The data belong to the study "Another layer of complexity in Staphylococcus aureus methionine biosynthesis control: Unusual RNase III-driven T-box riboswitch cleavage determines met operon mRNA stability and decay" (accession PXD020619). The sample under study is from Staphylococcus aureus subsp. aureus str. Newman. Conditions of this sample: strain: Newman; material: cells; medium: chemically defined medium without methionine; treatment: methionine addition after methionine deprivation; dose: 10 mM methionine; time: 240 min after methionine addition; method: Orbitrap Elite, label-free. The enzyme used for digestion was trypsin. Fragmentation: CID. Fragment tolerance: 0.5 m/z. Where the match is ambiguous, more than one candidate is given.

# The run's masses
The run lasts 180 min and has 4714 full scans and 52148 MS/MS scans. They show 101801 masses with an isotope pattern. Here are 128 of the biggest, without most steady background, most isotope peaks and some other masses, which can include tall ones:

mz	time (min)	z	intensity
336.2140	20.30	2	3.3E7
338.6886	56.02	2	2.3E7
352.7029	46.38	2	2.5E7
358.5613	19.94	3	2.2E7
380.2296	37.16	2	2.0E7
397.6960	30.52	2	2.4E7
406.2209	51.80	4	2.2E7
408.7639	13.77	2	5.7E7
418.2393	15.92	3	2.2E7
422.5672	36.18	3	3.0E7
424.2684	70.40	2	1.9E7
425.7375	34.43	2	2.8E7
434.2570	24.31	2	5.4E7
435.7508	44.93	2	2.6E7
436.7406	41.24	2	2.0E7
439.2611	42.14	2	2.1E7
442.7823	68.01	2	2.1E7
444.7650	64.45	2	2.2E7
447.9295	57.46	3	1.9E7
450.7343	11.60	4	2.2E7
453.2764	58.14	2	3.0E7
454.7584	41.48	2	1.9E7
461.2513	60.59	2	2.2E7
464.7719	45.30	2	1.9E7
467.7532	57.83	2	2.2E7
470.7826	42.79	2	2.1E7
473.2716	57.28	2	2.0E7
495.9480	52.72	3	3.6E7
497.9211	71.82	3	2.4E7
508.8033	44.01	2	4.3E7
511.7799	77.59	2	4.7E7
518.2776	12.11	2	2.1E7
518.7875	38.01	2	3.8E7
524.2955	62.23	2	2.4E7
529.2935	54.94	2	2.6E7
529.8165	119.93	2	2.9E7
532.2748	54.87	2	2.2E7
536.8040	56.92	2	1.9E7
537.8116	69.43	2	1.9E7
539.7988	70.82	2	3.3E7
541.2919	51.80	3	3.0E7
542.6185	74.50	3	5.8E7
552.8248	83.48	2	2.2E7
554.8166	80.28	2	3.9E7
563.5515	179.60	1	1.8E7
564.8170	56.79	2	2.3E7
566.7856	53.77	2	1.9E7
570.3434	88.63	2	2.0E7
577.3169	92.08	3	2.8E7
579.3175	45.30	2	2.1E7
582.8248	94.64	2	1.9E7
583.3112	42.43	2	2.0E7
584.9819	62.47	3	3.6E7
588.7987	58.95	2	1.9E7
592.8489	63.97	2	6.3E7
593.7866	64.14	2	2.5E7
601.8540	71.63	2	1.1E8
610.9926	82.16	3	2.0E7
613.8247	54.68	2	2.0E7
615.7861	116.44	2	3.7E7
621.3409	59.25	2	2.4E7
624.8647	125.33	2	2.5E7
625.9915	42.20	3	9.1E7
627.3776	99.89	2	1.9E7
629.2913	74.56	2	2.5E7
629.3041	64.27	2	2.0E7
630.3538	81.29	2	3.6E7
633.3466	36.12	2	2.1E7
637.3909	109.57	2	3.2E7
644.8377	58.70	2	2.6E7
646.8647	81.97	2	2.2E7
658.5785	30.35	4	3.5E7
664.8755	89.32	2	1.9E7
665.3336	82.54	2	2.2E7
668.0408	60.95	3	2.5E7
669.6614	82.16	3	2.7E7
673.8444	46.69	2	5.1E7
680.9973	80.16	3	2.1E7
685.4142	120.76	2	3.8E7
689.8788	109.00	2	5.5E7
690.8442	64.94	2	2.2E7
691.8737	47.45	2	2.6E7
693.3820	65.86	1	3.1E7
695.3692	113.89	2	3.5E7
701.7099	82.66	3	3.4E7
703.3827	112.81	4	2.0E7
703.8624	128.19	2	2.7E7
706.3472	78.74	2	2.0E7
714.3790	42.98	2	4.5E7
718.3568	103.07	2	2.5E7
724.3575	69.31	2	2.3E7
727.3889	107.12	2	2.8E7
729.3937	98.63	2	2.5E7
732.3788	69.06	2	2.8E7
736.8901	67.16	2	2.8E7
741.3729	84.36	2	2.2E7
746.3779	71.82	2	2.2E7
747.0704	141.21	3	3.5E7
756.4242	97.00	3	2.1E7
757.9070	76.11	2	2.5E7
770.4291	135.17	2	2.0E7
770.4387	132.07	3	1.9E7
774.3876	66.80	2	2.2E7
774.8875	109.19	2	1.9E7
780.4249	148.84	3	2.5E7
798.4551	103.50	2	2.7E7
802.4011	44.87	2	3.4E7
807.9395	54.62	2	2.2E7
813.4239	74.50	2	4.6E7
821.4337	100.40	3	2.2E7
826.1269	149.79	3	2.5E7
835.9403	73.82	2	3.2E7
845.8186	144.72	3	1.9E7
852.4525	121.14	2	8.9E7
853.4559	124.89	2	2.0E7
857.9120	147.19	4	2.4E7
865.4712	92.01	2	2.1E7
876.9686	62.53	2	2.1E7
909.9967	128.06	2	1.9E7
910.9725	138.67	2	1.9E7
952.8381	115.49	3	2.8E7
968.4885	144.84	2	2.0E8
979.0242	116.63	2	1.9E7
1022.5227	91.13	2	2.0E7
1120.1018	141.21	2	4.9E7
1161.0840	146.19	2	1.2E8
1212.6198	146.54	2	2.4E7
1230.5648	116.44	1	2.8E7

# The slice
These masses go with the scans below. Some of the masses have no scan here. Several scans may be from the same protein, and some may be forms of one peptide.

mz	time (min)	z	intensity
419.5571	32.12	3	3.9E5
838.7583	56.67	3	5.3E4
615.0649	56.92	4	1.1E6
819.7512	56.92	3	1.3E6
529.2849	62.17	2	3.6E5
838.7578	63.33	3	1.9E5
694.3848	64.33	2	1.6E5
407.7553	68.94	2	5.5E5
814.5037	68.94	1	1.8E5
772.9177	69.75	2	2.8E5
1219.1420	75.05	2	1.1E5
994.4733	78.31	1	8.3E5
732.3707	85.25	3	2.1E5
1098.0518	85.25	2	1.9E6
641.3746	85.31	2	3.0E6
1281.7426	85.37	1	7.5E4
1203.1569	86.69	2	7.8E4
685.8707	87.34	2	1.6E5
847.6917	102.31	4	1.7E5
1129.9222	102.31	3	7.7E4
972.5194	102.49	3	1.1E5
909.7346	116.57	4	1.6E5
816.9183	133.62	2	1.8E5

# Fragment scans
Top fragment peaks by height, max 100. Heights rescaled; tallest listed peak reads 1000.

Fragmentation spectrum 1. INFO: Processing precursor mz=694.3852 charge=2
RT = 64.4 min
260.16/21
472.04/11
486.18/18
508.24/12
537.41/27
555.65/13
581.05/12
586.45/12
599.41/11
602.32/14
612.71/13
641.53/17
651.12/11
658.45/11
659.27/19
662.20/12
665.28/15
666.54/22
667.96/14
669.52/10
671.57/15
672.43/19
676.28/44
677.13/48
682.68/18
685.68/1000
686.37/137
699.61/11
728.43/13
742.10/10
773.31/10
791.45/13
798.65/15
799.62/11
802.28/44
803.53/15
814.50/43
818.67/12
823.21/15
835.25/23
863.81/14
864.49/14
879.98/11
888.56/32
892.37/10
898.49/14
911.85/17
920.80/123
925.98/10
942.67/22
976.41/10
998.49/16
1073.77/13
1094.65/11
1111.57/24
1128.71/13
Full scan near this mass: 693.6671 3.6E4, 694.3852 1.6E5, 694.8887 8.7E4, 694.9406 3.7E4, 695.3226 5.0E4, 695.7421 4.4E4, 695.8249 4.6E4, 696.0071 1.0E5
Top candidate: QGEMKDLNVIIK
Match confidence: 99%
Identified fragments: prec-18^2 685.68 | prec-17^2 686.37 | b7 802.28 | y7 814.50 | a8 888.56 | y9^2 537.41 | b10-17 1111.57 | y8 942.67 | y2 260.16

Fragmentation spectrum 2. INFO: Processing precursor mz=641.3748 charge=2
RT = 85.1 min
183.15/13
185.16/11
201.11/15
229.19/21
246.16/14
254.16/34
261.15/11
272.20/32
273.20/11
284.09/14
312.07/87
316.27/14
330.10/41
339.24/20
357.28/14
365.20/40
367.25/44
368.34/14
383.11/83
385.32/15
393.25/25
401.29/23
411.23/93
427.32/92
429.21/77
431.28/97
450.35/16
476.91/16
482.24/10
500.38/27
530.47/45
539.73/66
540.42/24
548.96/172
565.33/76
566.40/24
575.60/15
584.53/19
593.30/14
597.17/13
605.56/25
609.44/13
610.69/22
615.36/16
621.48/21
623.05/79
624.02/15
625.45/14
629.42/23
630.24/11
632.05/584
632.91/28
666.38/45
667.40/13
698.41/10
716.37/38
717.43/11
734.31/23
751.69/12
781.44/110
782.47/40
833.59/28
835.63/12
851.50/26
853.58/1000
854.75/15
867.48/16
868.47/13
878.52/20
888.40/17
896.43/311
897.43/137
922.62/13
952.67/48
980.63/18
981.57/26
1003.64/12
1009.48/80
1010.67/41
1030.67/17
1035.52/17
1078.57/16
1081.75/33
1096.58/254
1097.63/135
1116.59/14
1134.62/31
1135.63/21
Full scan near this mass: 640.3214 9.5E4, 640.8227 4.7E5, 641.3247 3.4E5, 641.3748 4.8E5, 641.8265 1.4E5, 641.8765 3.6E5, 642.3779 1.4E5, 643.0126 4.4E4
Top candidate: EAEVPIIVAVNK
Match confidence: 99%
Identified fragments: y8 853.58 | prec-18^2 632.05 | y4 431.28 | b4-18 411.23 | y8^2 427.32 | b3-18 312.07 | b4 429.21 | y9 952.67 | y5 530.47 | b3 330.10 | y10 1081.75 | y11-18 1134.62 | b8-18 833.59 | b8 851.50 | a4 401.29 | b6-18 621.48 | y8 M+1 854.75

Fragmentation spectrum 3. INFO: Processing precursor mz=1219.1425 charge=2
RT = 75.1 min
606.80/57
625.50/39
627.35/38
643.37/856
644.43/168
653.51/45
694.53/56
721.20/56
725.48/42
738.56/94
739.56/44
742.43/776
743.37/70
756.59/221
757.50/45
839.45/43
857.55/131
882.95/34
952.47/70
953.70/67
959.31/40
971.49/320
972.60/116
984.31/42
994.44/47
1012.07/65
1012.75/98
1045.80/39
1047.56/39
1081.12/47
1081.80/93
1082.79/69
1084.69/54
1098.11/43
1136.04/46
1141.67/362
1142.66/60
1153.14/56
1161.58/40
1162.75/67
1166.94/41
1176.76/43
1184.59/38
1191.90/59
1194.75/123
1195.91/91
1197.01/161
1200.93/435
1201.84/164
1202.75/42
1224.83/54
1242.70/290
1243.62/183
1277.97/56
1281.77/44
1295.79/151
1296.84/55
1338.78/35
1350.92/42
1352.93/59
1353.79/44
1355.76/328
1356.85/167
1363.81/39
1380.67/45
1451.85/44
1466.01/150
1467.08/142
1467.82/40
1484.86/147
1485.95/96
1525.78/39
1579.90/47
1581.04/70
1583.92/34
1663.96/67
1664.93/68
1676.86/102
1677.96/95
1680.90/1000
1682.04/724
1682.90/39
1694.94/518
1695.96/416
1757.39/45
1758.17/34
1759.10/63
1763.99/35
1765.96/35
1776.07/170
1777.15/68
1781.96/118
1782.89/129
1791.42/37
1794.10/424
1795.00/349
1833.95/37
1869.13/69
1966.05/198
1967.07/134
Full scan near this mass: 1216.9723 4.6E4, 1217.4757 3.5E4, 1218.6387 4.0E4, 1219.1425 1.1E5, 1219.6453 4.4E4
Top candidate: IKTAGPSTPVEITGINDVPQAGDR as its M+1 isotope
Match confidence: 99%
Identified fragments: y16 1680.90 | y6 643.37 | y7 742.43 | y16 M+1 1682.04 | b17 1694.94 | b18 1794.10 | b17 M+1 1695.96 | y11 1141.67 | b18 M+1 1795.00 | y13 1355.76 | y9 971.49 | y12 1242.70 | b8 756.59 | y19 1966.05 | y12 M+1 1243.62 | b18-18 1776.07 | y6 M+1 644.43 | y13 M+1 1356.85 | b13 1295.79 | b15 1466.01 | y14 1484.86 | b15 M+1 1467.08 | y19 M+1 1967.07 | y8 857.55 | y17 M+1 1782.89 | b12 1194.75 | y17 1781.96 | y9 M+1 972.60 | b17-18 1676.86 | y14 M+1 1485.95 | b8-18 738.56 | b11 1081.80 | b12 M+1 1195.91 | y7 M+1 743.37 | b10 952.47 | b11 M+1 1082.79 | y18 1869.13 | y16-17 M+1 1664.93 | y16-17 1663.96 | y20^2 1012.07 | y11 M+1 1142.66 | b14 1352.93 | b13 M+1 1296.84 | y10 1084.69 | b16 1579.90 | b8 M+1 757.50 | b14 M+1 1353.79 | b12-18 1176.76 | y22^2 1098.11 | y8-18 839.45 | y7-17 725.48 | y14-17 1467.82 | y21^2 1047.56 | a7 627.35 | y17-18 1763.99 | y13-17 1338.78 | y15 1583.92

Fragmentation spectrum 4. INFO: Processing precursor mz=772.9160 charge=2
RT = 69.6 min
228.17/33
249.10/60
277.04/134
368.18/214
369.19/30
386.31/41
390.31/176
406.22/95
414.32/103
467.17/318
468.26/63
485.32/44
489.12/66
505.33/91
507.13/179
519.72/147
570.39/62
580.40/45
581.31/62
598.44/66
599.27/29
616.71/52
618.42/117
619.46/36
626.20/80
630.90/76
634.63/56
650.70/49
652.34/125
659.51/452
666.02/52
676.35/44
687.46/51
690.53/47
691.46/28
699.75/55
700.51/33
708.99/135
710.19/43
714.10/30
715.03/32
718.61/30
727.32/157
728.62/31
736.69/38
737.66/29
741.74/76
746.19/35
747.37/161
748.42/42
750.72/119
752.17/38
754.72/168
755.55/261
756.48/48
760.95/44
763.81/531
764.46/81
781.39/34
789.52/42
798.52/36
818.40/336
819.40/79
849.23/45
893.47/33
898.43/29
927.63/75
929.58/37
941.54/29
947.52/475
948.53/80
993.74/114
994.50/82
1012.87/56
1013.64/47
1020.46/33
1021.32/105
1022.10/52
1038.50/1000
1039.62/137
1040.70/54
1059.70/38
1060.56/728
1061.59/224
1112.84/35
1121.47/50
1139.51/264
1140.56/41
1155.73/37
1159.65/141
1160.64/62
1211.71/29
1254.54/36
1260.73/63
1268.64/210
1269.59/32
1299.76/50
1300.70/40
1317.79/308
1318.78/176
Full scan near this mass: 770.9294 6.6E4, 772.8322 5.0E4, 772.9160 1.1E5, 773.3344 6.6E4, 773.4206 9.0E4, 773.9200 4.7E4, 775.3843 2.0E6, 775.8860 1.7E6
Top candidate: [Carbamidomethyl]-AVGTVIEAELDKSR
Match confidence: 65%
Close rivals: another sequence or form, 35%
Identified fragments: y9 1060.56 | prec-18^2 763.81 | y8 947.52 | y12^2 659.51 | y7 818.40 | b5-18 467.17 | y12 1317.79 | y9 M+1 1061.59 | b4-18 368.18 | y3 390.31 | y12 M+1 1318.78 | y6 747.37 | b7 727.32 | y10 1159.65 | y13^2 708.99 | y5 618.42 | y4 505.33 | y8 M+1 948.53 | y7 M+1 819.40 | y11^2 630.90 | b9 927.63 | b6 598.44 | y11 1260.73 | y10 M+1 1160.64 | a6 570.39 | y12-18 1299.76 | b5 485.32 | y6 M+1 748.42 | b4 386.31 | b11 1155.73 | y5 M+1 619.46 | b8 798.52 | b2 228.17 | b6 M+1 599.27

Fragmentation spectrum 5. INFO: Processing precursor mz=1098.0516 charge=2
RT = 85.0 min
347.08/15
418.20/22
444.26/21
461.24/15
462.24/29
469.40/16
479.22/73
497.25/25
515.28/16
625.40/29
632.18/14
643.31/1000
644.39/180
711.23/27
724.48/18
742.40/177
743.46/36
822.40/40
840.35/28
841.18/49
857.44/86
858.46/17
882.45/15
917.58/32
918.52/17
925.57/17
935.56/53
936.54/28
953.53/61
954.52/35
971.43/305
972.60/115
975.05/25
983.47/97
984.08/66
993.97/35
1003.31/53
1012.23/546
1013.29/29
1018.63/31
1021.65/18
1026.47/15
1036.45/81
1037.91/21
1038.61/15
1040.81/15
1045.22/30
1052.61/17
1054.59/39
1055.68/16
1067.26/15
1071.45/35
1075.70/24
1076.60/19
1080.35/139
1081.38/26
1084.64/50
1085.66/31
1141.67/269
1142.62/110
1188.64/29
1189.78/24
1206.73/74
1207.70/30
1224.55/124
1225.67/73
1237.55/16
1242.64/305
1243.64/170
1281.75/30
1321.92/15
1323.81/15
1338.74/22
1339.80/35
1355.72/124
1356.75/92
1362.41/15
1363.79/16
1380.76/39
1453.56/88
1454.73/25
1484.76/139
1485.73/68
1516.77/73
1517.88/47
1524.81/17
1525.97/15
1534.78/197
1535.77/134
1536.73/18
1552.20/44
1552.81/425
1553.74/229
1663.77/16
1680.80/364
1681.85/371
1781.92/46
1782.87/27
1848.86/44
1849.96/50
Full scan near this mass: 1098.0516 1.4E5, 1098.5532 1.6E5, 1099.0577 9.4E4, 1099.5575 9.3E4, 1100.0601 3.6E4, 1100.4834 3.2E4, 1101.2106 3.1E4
Top candidate: TAGPSTPVEITGINDVPQAGDR
Match confidence: 99%
Identified fragments: y6 643.31 | y20^2 1012.23 | b16 1552.81 | y16 M+1 1681.85 | y16 1680.80 | y9 971.43 | y12 1242.64 | y11 1141.67 | b16 M+1 1553.74 | b16-18 1534.78 | y6 M+1 644.39 | y7 742.40 | y12 M+1 1243.64 | y14 1484.76 | y13 1355.72 | b13 or y12-18 1224.55 | y9 M+1 972.60 | y11 M+1 1142.62 | y19^2 983.47 | y13 M+1 1356.75 | b15 1453.56 | y8 857.44 | b11-18 1036.45 | b13-18 1206.73 | y14 M+1 1485.73 | b10 953.53 | b10-18 935.56 | y10 1084.64 | b19 M+1 1849.96 | y16^2 841.18 | y17 1781.92 | b19 1848.86 | b9-18 822.40 | b11 1054.59 | y7 M+1 743.46 | y10 M+1 1085.66 | b13-18 M+1 1207.70 | y6-18 625.40 | b10-18 M+1 936.54 | y17 M+1 1782.87 | b6-18 497.25 | b15 M+1 1454.73 | b14 1338.74 | y4 418.20 | y8 M+1 858.46 | b6 515.28 | b11 M+1 1055.68

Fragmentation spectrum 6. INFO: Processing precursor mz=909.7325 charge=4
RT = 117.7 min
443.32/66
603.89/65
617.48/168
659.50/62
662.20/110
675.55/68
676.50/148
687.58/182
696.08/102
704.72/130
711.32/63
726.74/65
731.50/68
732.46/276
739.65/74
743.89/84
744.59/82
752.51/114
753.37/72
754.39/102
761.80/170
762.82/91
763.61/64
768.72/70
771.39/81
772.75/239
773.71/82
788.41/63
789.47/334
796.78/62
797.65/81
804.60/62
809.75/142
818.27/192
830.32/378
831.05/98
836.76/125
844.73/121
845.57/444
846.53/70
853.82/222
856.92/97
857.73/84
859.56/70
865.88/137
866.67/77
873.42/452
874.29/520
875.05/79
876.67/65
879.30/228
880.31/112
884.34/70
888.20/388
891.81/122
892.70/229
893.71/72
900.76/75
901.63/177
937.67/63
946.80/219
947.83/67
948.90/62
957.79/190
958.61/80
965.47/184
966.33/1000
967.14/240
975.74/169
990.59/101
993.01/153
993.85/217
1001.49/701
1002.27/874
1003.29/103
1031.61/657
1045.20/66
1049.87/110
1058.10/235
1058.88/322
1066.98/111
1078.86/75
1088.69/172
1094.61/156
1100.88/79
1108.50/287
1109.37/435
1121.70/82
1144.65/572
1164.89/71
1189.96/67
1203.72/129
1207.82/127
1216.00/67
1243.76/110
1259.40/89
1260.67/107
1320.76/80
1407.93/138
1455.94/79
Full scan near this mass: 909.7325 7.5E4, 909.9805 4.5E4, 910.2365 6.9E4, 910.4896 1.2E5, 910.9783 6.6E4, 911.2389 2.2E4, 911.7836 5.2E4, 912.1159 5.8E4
Top candidate: IIHTAVGAINESDVTLANASN[Deamidated]GIIIGFNVRPDSGAK
Match confidence: 70%
Close rivals: another sequence or form, 30%
Identified fragments: y19^2 966.33 | y20^2 or y30^3 1001.49 | y17^2 873.42 | y16^2 830.32 | y22^2 1108.50 | y23^3 or y15^2 772.75 | y21^2 or y32^3 1058.10 | b16^2 818.27 | y13^2 687.58 | b18-18^2 901.63 | y12 1260.67 | b10 990.59 | y25^2 1259.40 | y14^2 743.89 | b9 876.67 | b12^2 603.89

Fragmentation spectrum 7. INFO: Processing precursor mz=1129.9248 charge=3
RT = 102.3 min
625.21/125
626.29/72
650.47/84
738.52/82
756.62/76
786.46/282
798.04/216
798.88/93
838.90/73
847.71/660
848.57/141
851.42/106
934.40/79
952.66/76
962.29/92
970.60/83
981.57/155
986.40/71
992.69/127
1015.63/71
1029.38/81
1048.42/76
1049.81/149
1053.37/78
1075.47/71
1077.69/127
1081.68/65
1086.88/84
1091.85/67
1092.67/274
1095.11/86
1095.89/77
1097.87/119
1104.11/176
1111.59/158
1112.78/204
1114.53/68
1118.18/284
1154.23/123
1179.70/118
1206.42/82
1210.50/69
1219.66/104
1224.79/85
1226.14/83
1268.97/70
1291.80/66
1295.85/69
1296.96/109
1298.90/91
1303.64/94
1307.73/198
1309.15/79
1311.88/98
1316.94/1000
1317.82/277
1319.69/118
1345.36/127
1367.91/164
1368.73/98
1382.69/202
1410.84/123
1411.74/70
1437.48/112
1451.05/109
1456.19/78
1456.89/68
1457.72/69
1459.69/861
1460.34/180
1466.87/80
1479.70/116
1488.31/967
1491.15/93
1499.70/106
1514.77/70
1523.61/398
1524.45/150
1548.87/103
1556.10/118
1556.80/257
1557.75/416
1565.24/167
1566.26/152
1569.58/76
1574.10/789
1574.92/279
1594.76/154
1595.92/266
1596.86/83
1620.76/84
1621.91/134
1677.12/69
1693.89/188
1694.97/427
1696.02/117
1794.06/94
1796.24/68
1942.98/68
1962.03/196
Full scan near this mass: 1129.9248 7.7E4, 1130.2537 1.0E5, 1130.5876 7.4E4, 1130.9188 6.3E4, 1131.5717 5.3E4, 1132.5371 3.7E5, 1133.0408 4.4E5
Top candidate: IKTAGPSTPVEITGINDVPQAGDRFVVFSDEK
Match confidence: 99%
Identified fragments: y24^2 1316.94 | y27^2 1459.69 | y30^2 1574.10 | y15^2 or b17^2 847.71 | b17 1694.97 | y29^2 1523.61 | b30^2 1556.80 | y14^2 798.04 | b27^2 1382.69 | y15 1693.89 | y14 1594.76 | y30^3 1049.81 | y5 625.21 | y21^2 1154.23 | y26^2 1410.84 | y20^2 1097.87 | b17 M+1 1696.02 | b29^2 1499.70 | b18 1794.06 | y17^2 962.29 | y8 970.60 | b10-18 934.40 | b10 952.66 | b8 756.62 | b13 1295.85 | b11 1081.68

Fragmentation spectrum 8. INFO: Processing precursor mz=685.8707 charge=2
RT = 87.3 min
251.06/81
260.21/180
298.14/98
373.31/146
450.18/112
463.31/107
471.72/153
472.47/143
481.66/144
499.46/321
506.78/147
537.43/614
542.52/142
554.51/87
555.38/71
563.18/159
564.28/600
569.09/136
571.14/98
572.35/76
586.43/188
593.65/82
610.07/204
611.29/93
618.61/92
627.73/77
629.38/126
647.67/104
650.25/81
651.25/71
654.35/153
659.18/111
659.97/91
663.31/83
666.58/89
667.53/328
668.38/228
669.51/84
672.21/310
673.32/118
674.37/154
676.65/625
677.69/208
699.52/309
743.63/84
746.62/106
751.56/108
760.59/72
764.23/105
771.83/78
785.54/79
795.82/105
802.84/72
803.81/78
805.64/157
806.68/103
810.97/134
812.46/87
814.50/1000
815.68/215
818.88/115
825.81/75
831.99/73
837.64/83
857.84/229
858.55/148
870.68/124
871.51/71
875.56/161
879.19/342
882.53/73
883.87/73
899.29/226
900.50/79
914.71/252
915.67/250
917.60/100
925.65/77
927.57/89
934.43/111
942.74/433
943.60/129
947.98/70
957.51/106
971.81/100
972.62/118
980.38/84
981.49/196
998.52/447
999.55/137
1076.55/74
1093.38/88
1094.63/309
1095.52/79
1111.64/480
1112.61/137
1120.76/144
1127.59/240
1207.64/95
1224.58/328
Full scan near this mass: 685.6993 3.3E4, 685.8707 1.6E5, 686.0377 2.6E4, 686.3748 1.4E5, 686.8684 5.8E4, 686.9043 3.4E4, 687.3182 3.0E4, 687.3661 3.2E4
Against scan 1, this peptide measures about 17.03 Da lighter. Recurring here: scan 1's y2, y7, y8 and y9^2. Moved by the same mass: scan 1's b7 to 785.54.
Top candidate: [Gln->pyro-Glu]-QGEMKDLNVIIK
Match confidence: 99%
Identified fragments: y7 814.50 | prec-18^2 676.65 | y9^2 537.43 | b10 1111.64 | b9 998.52 | y8 942.74 | b11 1224.58 | b6 672.21 | y6 699.52 | b8 899.29 | y7 M+1 815.68 | b9-17 981.49 | y5 586.43 | y2 260.21 | b6-18 654.35 | y3 373.31 | b10 M+1 1112.61 | b9 M+1 999.55 | y8 M+1 943.60 | b6 M+1 673.32 | b3 298.14 | b11-17 1207.64 | b7 785.54 | y8-17 925.65 | b8-17 882.53

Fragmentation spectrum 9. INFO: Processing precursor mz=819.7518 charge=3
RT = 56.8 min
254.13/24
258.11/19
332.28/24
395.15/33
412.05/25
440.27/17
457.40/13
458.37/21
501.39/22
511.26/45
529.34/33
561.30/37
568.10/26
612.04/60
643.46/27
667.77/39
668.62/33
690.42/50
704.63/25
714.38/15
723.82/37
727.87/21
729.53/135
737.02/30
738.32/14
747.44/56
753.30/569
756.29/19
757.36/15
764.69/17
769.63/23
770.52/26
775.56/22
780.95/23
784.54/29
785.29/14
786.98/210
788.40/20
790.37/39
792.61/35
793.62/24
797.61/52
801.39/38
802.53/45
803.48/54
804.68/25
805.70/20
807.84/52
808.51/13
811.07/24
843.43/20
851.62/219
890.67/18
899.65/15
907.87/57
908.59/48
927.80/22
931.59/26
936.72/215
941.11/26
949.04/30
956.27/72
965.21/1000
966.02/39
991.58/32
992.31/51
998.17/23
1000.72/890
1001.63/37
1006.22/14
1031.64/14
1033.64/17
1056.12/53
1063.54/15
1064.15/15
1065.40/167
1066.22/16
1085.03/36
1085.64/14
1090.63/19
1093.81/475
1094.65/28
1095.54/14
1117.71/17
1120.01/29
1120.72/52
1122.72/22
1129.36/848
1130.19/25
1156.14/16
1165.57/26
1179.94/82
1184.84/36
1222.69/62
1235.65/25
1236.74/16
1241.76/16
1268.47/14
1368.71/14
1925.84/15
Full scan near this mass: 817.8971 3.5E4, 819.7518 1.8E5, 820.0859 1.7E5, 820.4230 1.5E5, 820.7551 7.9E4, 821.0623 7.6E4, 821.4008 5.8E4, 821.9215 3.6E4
Top candidate: VTAGEAGGITQHIGAYQIENDGKK
Match confidence: 99%
Identified fragments: y18^2 965.21 | y19^2 1000.72 | y22^2 1129.36 | y22^3 753.30 | y21^2 1093.81 | y15^2 851.62 | y17^2 936.72 | y23^3 786.98 | y20^2 1065.40 | y21^3 729.53 | y23^2 1179.94 | y11 1222.69 | y11^2 612.04 | y7 803.48 | y6 690.42 | b6-18 511.26 | y5 561.30 | b6 529.34 | y13^2 737.02 | b19^2 949.04 | b8 643.46 | y8 931.59 | y10 1165.57 | y7 M+1 804.68 | b13 1235.65 | b3-18 254.13 | y3 332.28 | b12 1122.72 | b5 458.37 | b13 M+1 1236.74

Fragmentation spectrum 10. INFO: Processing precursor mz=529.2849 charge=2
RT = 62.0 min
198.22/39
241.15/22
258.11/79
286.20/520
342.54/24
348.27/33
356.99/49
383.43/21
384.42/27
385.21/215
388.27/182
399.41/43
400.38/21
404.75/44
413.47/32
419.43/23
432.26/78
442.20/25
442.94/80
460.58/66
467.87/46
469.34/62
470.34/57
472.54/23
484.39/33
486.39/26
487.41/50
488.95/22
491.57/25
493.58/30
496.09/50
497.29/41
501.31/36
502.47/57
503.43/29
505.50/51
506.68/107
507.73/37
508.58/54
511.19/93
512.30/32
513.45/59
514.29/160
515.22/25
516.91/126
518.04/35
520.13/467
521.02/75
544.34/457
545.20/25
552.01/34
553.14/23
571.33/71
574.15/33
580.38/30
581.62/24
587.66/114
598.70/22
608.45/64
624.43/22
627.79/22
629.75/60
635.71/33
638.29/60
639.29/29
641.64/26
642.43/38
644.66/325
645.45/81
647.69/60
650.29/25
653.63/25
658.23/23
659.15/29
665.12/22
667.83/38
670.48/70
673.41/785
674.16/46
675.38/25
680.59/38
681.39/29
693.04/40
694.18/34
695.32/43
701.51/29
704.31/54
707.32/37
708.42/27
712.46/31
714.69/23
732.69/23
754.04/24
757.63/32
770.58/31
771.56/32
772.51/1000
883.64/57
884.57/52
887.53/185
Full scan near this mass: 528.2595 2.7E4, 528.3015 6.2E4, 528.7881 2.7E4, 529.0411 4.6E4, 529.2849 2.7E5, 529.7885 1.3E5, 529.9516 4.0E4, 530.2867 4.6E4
Top candidate: [Carbamidomethyl]-IDVEGVNVR
Match confidence: 70%
Close rivals: another sequence or form, 30%
Identified fragments: y7 772.51 | y6 673.41 | b2 286.20 | prec-18^2 520.13 | y5 544.34 | b3 385.21 | y8 887.53 | y3 388.27 | b4 514.29 | b5 571.33 | b6 670.48 | y4 487.41 | b4 M+1 515.22 | y5 M+1 545.20

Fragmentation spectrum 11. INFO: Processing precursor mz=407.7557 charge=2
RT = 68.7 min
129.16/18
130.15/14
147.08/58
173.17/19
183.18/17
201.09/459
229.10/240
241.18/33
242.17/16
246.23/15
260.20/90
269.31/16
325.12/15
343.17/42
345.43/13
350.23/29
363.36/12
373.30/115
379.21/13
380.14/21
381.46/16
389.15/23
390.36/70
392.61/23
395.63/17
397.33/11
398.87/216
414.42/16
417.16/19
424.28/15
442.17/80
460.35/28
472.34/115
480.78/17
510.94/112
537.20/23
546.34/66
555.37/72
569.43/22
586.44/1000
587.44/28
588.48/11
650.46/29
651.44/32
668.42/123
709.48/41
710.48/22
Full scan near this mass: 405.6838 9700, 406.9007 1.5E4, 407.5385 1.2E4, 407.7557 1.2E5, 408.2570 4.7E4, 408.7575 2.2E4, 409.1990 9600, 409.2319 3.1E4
Relative to scan 8, the neutral mass is about 556.23 Da lighter. Recurring here: that scan's y2, y3 and y5. Moved by the same mass: scan 8's b7 to 229.10 (b2 here), b8 to 343.17 (b3 here), b9 to 442.17 (b4 here), b10 to 555.37 (b5 here), b11 to 668.42 (b6 here).
Top candidate: DLNVIIK
Match confidence: 99%
Identified fragments: y5 586.44 | a2 201.09 | b2 229.10 | prec-18^2 398.87 | b6 668.42 | y4 472.34 | y3 373.30 | y2 260.20 | b4 442.17 | b5 555.37 | y1 147.08 | b3 343.17 | b6-17 651.44 | b6-18 650.46 | y6^2 350.23 | y5 M+1 587.44 | y5-17 569.43

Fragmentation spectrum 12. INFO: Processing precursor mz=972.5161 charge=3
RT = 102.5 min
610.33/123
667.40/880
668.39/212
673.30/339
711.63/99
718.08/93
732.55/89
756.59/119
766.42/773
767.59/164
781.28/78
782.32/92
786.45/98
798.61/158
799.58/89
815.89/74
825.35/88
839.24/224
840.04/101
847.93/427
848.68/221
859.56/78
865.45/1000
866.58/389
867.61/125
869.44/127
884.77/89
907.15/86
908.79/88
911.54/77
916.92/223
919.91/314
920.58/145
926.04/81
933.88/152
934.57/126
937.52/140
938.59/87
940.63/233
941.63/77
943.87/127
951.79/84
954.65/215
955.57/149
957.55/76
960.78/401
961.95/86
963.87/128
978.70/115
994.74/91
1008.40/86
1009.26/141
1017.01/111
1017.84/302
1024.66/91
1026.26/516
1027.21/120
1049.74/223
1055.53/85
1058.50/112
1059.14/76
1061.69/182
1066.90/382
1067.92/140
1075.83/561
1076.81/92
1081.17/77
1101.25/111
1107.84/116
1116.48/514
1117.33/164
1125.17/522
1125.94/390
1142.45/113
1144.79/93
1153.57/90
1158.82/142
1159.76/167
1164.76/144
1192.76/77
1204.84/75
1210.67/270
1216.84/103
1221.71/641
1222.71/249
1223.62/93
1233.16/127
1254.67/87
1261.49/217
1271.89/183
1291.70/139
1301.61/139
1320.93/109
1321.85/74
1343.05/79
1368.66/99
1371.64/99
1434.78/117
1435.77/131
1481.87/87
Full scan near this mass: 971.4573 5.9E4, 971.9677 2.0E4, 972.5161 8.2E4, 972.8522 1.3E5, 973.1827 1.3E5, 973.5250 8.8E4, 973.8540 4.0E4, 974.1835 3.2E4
Top candidate: SRGPSASLLVQNGTLNVGDAIVVGNTYGR
Match confidence: 99%
Identified fragments: y8 865.45 | y6 667.40 | y7 766.42 | y12 1221.71 | b22^2 1075.83 | b23^2 1125.17 | b21^2 1026.26 | b17^2 847.93 | b20-18^2 960.78 | y8 M+1 866.58 | b12 or b25^2 1210.67 | y12 M+1 1222.71 | a10 940.63 | y10 1049.74 | b26^2 1261.49 | y6 M+1 668.39 | y7 M+1 767.59 | b16^2 798.61 | y11 1164.76 | b9 869.44 | y5 610.33 | y14 1434.78 | y9 978.70 | y14^2 718.08 | b15 1481.87 | b27^2 1343.05 | b12-18 1192.76 | y16-18^2 815.89

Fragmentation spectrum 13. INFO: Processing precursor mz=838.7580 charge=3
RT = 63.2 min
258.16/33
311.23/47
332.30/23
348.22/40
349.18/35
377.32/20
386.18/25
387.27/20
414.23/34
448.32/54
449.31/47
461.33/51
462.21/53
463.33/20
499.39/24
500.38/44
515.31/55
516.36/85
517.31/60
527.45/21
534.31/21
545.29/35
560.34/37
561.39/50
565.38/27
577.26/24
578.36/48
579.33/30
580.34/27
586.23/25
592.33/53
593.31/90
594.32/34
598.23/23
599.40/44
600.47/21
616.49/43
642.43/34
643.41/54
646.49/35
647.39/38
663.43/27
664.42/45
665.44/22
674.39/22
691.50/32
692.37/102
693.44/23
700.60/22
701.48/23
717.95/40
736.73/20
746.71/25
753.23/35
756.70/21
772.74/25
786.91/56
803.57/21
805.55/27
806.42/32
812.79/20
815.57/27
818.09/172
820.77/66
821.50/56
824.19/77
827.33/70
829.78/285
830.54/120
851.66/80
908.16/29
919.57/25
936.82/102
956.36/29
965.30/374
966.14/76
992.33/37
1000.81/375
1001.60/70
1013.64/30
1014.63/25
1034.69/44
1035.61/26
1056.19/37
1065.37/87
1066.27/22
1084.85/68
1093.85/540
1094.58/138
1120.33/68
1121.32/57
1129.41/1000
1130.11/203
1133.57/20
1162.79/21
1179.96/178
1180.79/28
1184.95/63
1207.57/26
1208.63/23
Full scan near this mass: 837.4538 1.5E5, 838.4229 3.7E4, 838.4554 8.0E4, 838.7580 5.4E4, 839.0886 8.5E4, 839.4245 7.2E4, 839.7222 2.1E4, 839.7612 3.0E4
Against scan 9, the neutral mass is about 57.02 Da heavier. Shared peaks include that scan's y15^2, y17^2, y18^2, y19^2, y20^2, y21^2, y22^2 and y23^2. Moved by the same mass: scan 9's b5 to 515.31, b6 to 586.23.
Top candidate: [Carbamidomethyl]-VTAGEAGGITQHIGAYQIENDGKK
Match confidence: 70%
Close rivals: another sequence or form, 30%
Identified fragments: y22^2 1129.41 | y21^2 1093.85 | y19^2 1000.81 | y18^2 965.30 | y23^2 1179.96 | y9 1094.58 | y17^2 936.82 | y20^2 1065.37 | y15^2 851.66 | b5 515.31 | b7 643.41 | y5 561.39 | b4 386.18 | b6 586.23 | y3 332.30 | y7 803.57

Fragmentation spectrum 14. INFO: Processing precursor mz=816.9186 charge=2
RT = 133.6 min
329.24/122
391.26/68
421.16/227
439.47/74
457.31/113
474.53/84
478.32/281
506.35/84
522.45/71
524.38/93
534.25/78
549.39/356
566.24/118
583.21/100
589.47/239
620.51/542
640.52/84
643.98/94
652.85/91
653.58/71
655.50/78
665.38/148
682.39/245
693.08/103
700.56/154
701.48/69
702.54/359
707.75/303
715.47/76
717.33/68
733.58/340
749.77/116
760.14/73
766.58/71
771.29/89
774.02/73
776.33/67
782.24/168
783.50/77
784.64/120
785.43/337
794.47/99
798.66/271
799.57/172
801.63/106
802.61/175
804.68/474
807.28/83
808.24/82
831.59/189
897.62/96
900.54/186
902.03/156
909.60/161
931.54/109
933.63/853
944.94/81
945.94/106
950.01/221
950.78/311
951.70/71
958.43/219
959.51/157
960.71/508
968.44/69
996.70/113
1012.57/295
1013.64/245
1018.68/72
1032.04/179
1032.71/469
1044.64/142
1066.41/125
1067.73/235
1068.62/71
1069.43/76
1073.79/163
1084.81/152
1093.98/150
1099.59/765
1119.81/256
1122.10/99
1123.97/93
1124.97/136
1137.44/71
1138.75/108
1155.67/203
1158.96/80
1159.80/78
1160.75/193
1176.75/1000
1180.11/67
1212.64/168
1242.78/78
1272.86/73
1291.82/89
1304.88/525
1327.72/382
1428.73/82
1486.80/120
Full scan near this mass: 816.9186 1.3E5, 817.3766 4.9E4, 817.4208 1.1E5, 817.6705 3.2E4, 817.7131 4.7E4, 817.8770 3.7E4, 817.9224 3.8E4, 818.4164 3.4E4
Top candidate: [Carbamidomethyl]-GDVQGSVEALAASLMK
Match confidence: 60%
Close rivals: GD[Carbamidomethyl]VQGSVEALAASLMK, 20%; another sequence or form, 20%
Positional isomers that this scan does not fully resolve.
Identified fragments under the best match: y12 1176.75 | y9 933.63 | y6 620.51 | y13 1304.88 | y8 804.68 | y10 1032.71 | y14^2 702.54 | y5 549.39 | y7 733.58 | y4 478.32 | y11 1119.81 | b7-18 682.39 | b11-17 1067.73 | b12 1155.67 | b9 900.54 | b7 700.56 | b3 329.24 | b15 1486.80 | b4 457.31 | b10-17 996.70 | b12-17 1138.75 | b13 1242.78 | y7-18 715.47 | b4-18 439.47 | y15^2 760.14 | b11-17 M+1 1068.62 | b7 M+1 701.48 | y3 391.26

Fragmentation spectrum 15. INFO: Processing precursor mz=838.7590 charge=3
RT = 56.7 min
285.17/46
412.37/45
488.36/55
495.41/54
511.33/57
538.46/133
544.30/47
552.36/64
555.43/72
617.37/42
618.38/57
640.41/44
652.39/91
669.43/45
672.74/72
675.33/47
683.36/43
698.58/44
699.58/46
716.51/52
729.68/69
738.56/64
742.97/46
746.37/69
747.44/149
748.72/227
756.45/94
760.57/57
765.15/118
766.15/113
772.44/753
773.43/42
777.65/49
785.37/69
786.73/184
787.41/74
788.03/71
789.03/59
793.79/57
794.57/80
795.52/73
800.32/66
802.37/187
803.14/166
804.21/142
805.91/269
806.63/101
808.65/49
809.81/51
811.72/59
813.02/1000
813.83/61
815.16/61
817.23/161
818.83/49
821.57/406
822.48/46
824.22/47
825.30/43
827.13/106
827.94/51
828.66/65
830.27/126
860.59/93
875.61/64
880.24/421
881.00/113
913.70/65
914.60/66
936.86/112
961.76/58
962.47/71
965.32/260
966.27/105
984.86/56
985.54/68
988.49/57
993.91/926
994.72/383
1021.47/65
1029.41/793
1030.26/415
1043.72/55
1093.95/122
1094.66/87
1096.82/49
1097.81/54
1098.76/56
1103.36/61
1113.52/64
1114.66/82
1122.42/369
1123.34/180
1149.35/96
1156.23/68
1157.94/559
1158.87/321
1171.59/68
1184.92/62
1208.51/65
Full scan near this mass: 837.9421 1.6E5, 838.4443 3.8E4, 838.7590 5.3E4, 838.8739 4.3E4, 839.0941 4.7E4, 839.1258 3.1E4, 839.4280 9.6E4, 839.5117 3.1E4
Top candidate: VTAGEAGGITQHIGAYQIENDGK[Carbamidomethyl]K
Match confidence: 30%
Close rivals: VTAGEAGGITQHIGAYQIE[Carbamidomethyl]NDGKK, 15%; VTAGEAGGITQHIGAYQIEND[Carbamidomethyl]GKK, 15%; VTAGEAGGITQH[Carbamidomethyl]IGAYQIENDGKK, 10%; another sequence or form, 30%
Positional isomers that this scan does not fully resolve.
Identified fragments under the best match: y18^2 993.91 | y19^2 1029.41 | y22^3 772.44 | y22^2 1157.94 | y15^2 880.24 | y21^2 or b12 1122.42 | y23^3 805.91 | y17^2 965.32 | y21^3 748.72 | y6 747.44 | y20^2 1093.95 | y16^2 936.86 | b9 756.45 | y7 860.59 | b11 985.54 | y8 988.49

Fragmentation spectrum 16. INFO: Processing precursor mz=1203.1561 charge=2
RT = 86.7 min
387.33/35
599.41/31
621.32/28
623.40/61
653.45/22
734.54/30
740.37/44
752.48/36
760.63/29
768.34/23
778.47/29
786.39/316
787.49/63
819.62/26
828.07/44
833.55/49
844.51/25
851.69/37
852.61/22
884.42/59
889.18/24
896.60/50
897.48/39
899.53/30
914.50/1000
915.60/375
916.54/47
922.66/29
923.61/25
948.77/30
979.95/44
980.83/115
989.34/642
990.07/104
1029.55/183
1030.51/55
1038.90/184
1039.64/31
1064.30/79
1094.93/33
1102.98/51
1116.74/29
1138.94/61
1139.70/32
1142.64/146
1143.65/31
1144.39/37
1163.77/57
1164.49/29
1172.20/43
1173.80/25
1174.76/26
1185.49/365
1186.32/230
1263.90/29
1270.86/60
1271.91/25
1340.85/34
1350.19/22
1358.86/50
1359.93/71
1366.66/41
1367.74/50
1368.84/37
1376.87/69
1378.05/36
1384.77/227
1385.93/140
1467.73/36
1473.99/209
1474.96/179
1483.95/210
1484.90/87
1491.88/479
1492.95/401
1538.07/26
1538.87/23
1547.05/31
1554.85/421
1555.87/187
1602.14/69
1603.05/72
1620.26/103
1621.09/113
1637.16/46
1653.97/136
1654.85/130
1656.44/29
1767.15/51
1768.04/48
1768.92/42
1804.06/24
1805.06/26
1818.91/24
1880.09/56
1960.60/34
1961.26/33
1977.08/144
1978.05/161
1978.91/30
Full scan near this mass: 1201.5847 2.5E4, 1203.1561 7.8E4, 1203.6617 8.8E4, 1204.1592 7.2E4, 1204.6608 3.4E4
Relative to scan 2, the neutral mass is about 1123.56 Da heavier. Shifted by that mass, divided by the ion's charge: that scan's y4 to 1554.85 (y14 here), y5 to 1653.97 (y15 here), y8 to 1977.08 (y18 here), y8^2 to 989.34 (y18^2 here).
Top candidate: EAEVPIIVAVNKIDKPTSNPDR
Match confidence: 99%
Identified fragments: y8 914.50 | y18^2 989.34 | b14 1491.88 | y14 1554.85 | b14 M+1 1492.95 | y8 M+1 915.60 | y7 786.39 | y12 1384.77 | y13 1483.95 | b14-18 1473.99 | y14 M+1 1555.87 | y19^2 1038.90 | y9 1029.55 | b14-18 M+1 1474.96 | y18 M+1 1978.05 | y10 1142.64 | y18 1977.08 | y12 M+1 1385.93 | y15 1653.97 | y15 M+1 1654.85 | y13 M+1 1484.90 | b13 1376.87 | y7 M+1 787.49 | y11 1270.86 | y17 1880.09 | y9 M+1 1030.51 | y16 1767.15 | y12-17 1367.74 | b13-18 1358.86 | b8-18 833.55 | y16 M+1 1768.04 | y12-18 1366.66 | y12-17 M+1 1368.84 | b7 752.48 | b13 M+1 1378.05 | y3 387.33 | y10 M+1 1143.65 | b7-18 734.54 | b9 922.66 | b12 1263.90 | b6-18 621.32 | y11 M+1 1271.91 | y7-18 768.34

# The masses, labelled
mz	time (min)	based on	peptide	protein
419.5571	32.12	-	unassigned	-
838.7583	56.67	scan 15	VTAGEAGGITQHIGAYQIENDGK[Carbamidomethyl]K (only a guess)	infB, if the peptide is right
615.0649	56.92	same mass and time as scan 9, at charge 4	VTAGEAGGITQHIGAYQIENDGKK	infB
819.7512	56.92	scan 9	VTAGEAGGITQHIGAYQIENDGKK	infB
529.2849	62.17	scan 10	[Carbamidomethyl]-IDVEGVNVR (uncertain)	infB, if the peptide is right
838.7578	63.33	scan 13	[Carbamidomethyl]-VTAGEAGGITQHIGAYQIENDGKK (uncertain)	infB, if the peptide is right
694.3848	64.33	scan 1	QGEMKDLNVIIK	infB
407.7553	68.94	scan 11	DLNVIIK	infB
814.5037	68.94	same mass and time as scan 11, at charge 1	DLNVIIK	infB
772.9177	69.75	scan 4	[Carbamidomethyl]-AVGTVIEAELDKSR (uncertain)	infB, if the peptide is right
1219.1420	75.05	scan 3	IKTAGPSTPVEITGINDVPQAGDR as its M+1 isotope	infB
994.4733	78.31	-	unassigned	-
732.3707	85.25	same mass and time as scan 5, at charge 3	TAGPSTPVEITGINDVPQAGDR	infB
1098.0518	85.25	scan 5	TAGPSTPVEITGINDVPQAGDR	infB
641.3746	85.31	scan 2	EAEVPIIVAVNK	infB
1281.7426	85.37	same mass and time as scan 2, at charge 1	EAEVPIIVAVNK	infB
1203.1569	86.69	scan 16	EAEVPIIVAVNKIDKPTSNPDR	infB
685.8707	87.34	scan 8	[Gln->pyro-Glu]-QGEMKDLNVIIK	infB
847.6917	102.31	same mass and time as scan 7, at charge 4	IKTAGPSTPVEITGINDVPQAGDRFVVFSDEK	infB
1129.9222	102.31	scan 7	IKTAGPSTPVEITGINDVPQAGDRFVVFSDEK	infB
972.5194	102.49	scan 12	SRGPSASLLVQNGTLNVGDAIVVGNTYGR	infB
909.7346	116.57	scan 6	IIHTAVGAINESDVTLANASN[Deamidated]GIIIGFNVRPDSGAK (uncertain)	infB, if the peptide is right
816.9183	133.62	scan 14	[Carbamidomethyl]-GDVQGSVEALAASLMK (uncertain)	infB, if the peptide is right

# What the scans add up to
- Scans 1, 2, 3, 5, 7, 8, 9, 11, 12 and 16: 9 peptides of Translation initiation factor IF-2 (infB, A6QGG8). These scans cover residues 234-257, 306-327, 395-423, 435-466 and 501-512 of its 705 residues. Scans 4, 6, 10, 13, 14 and 15 may belong here too.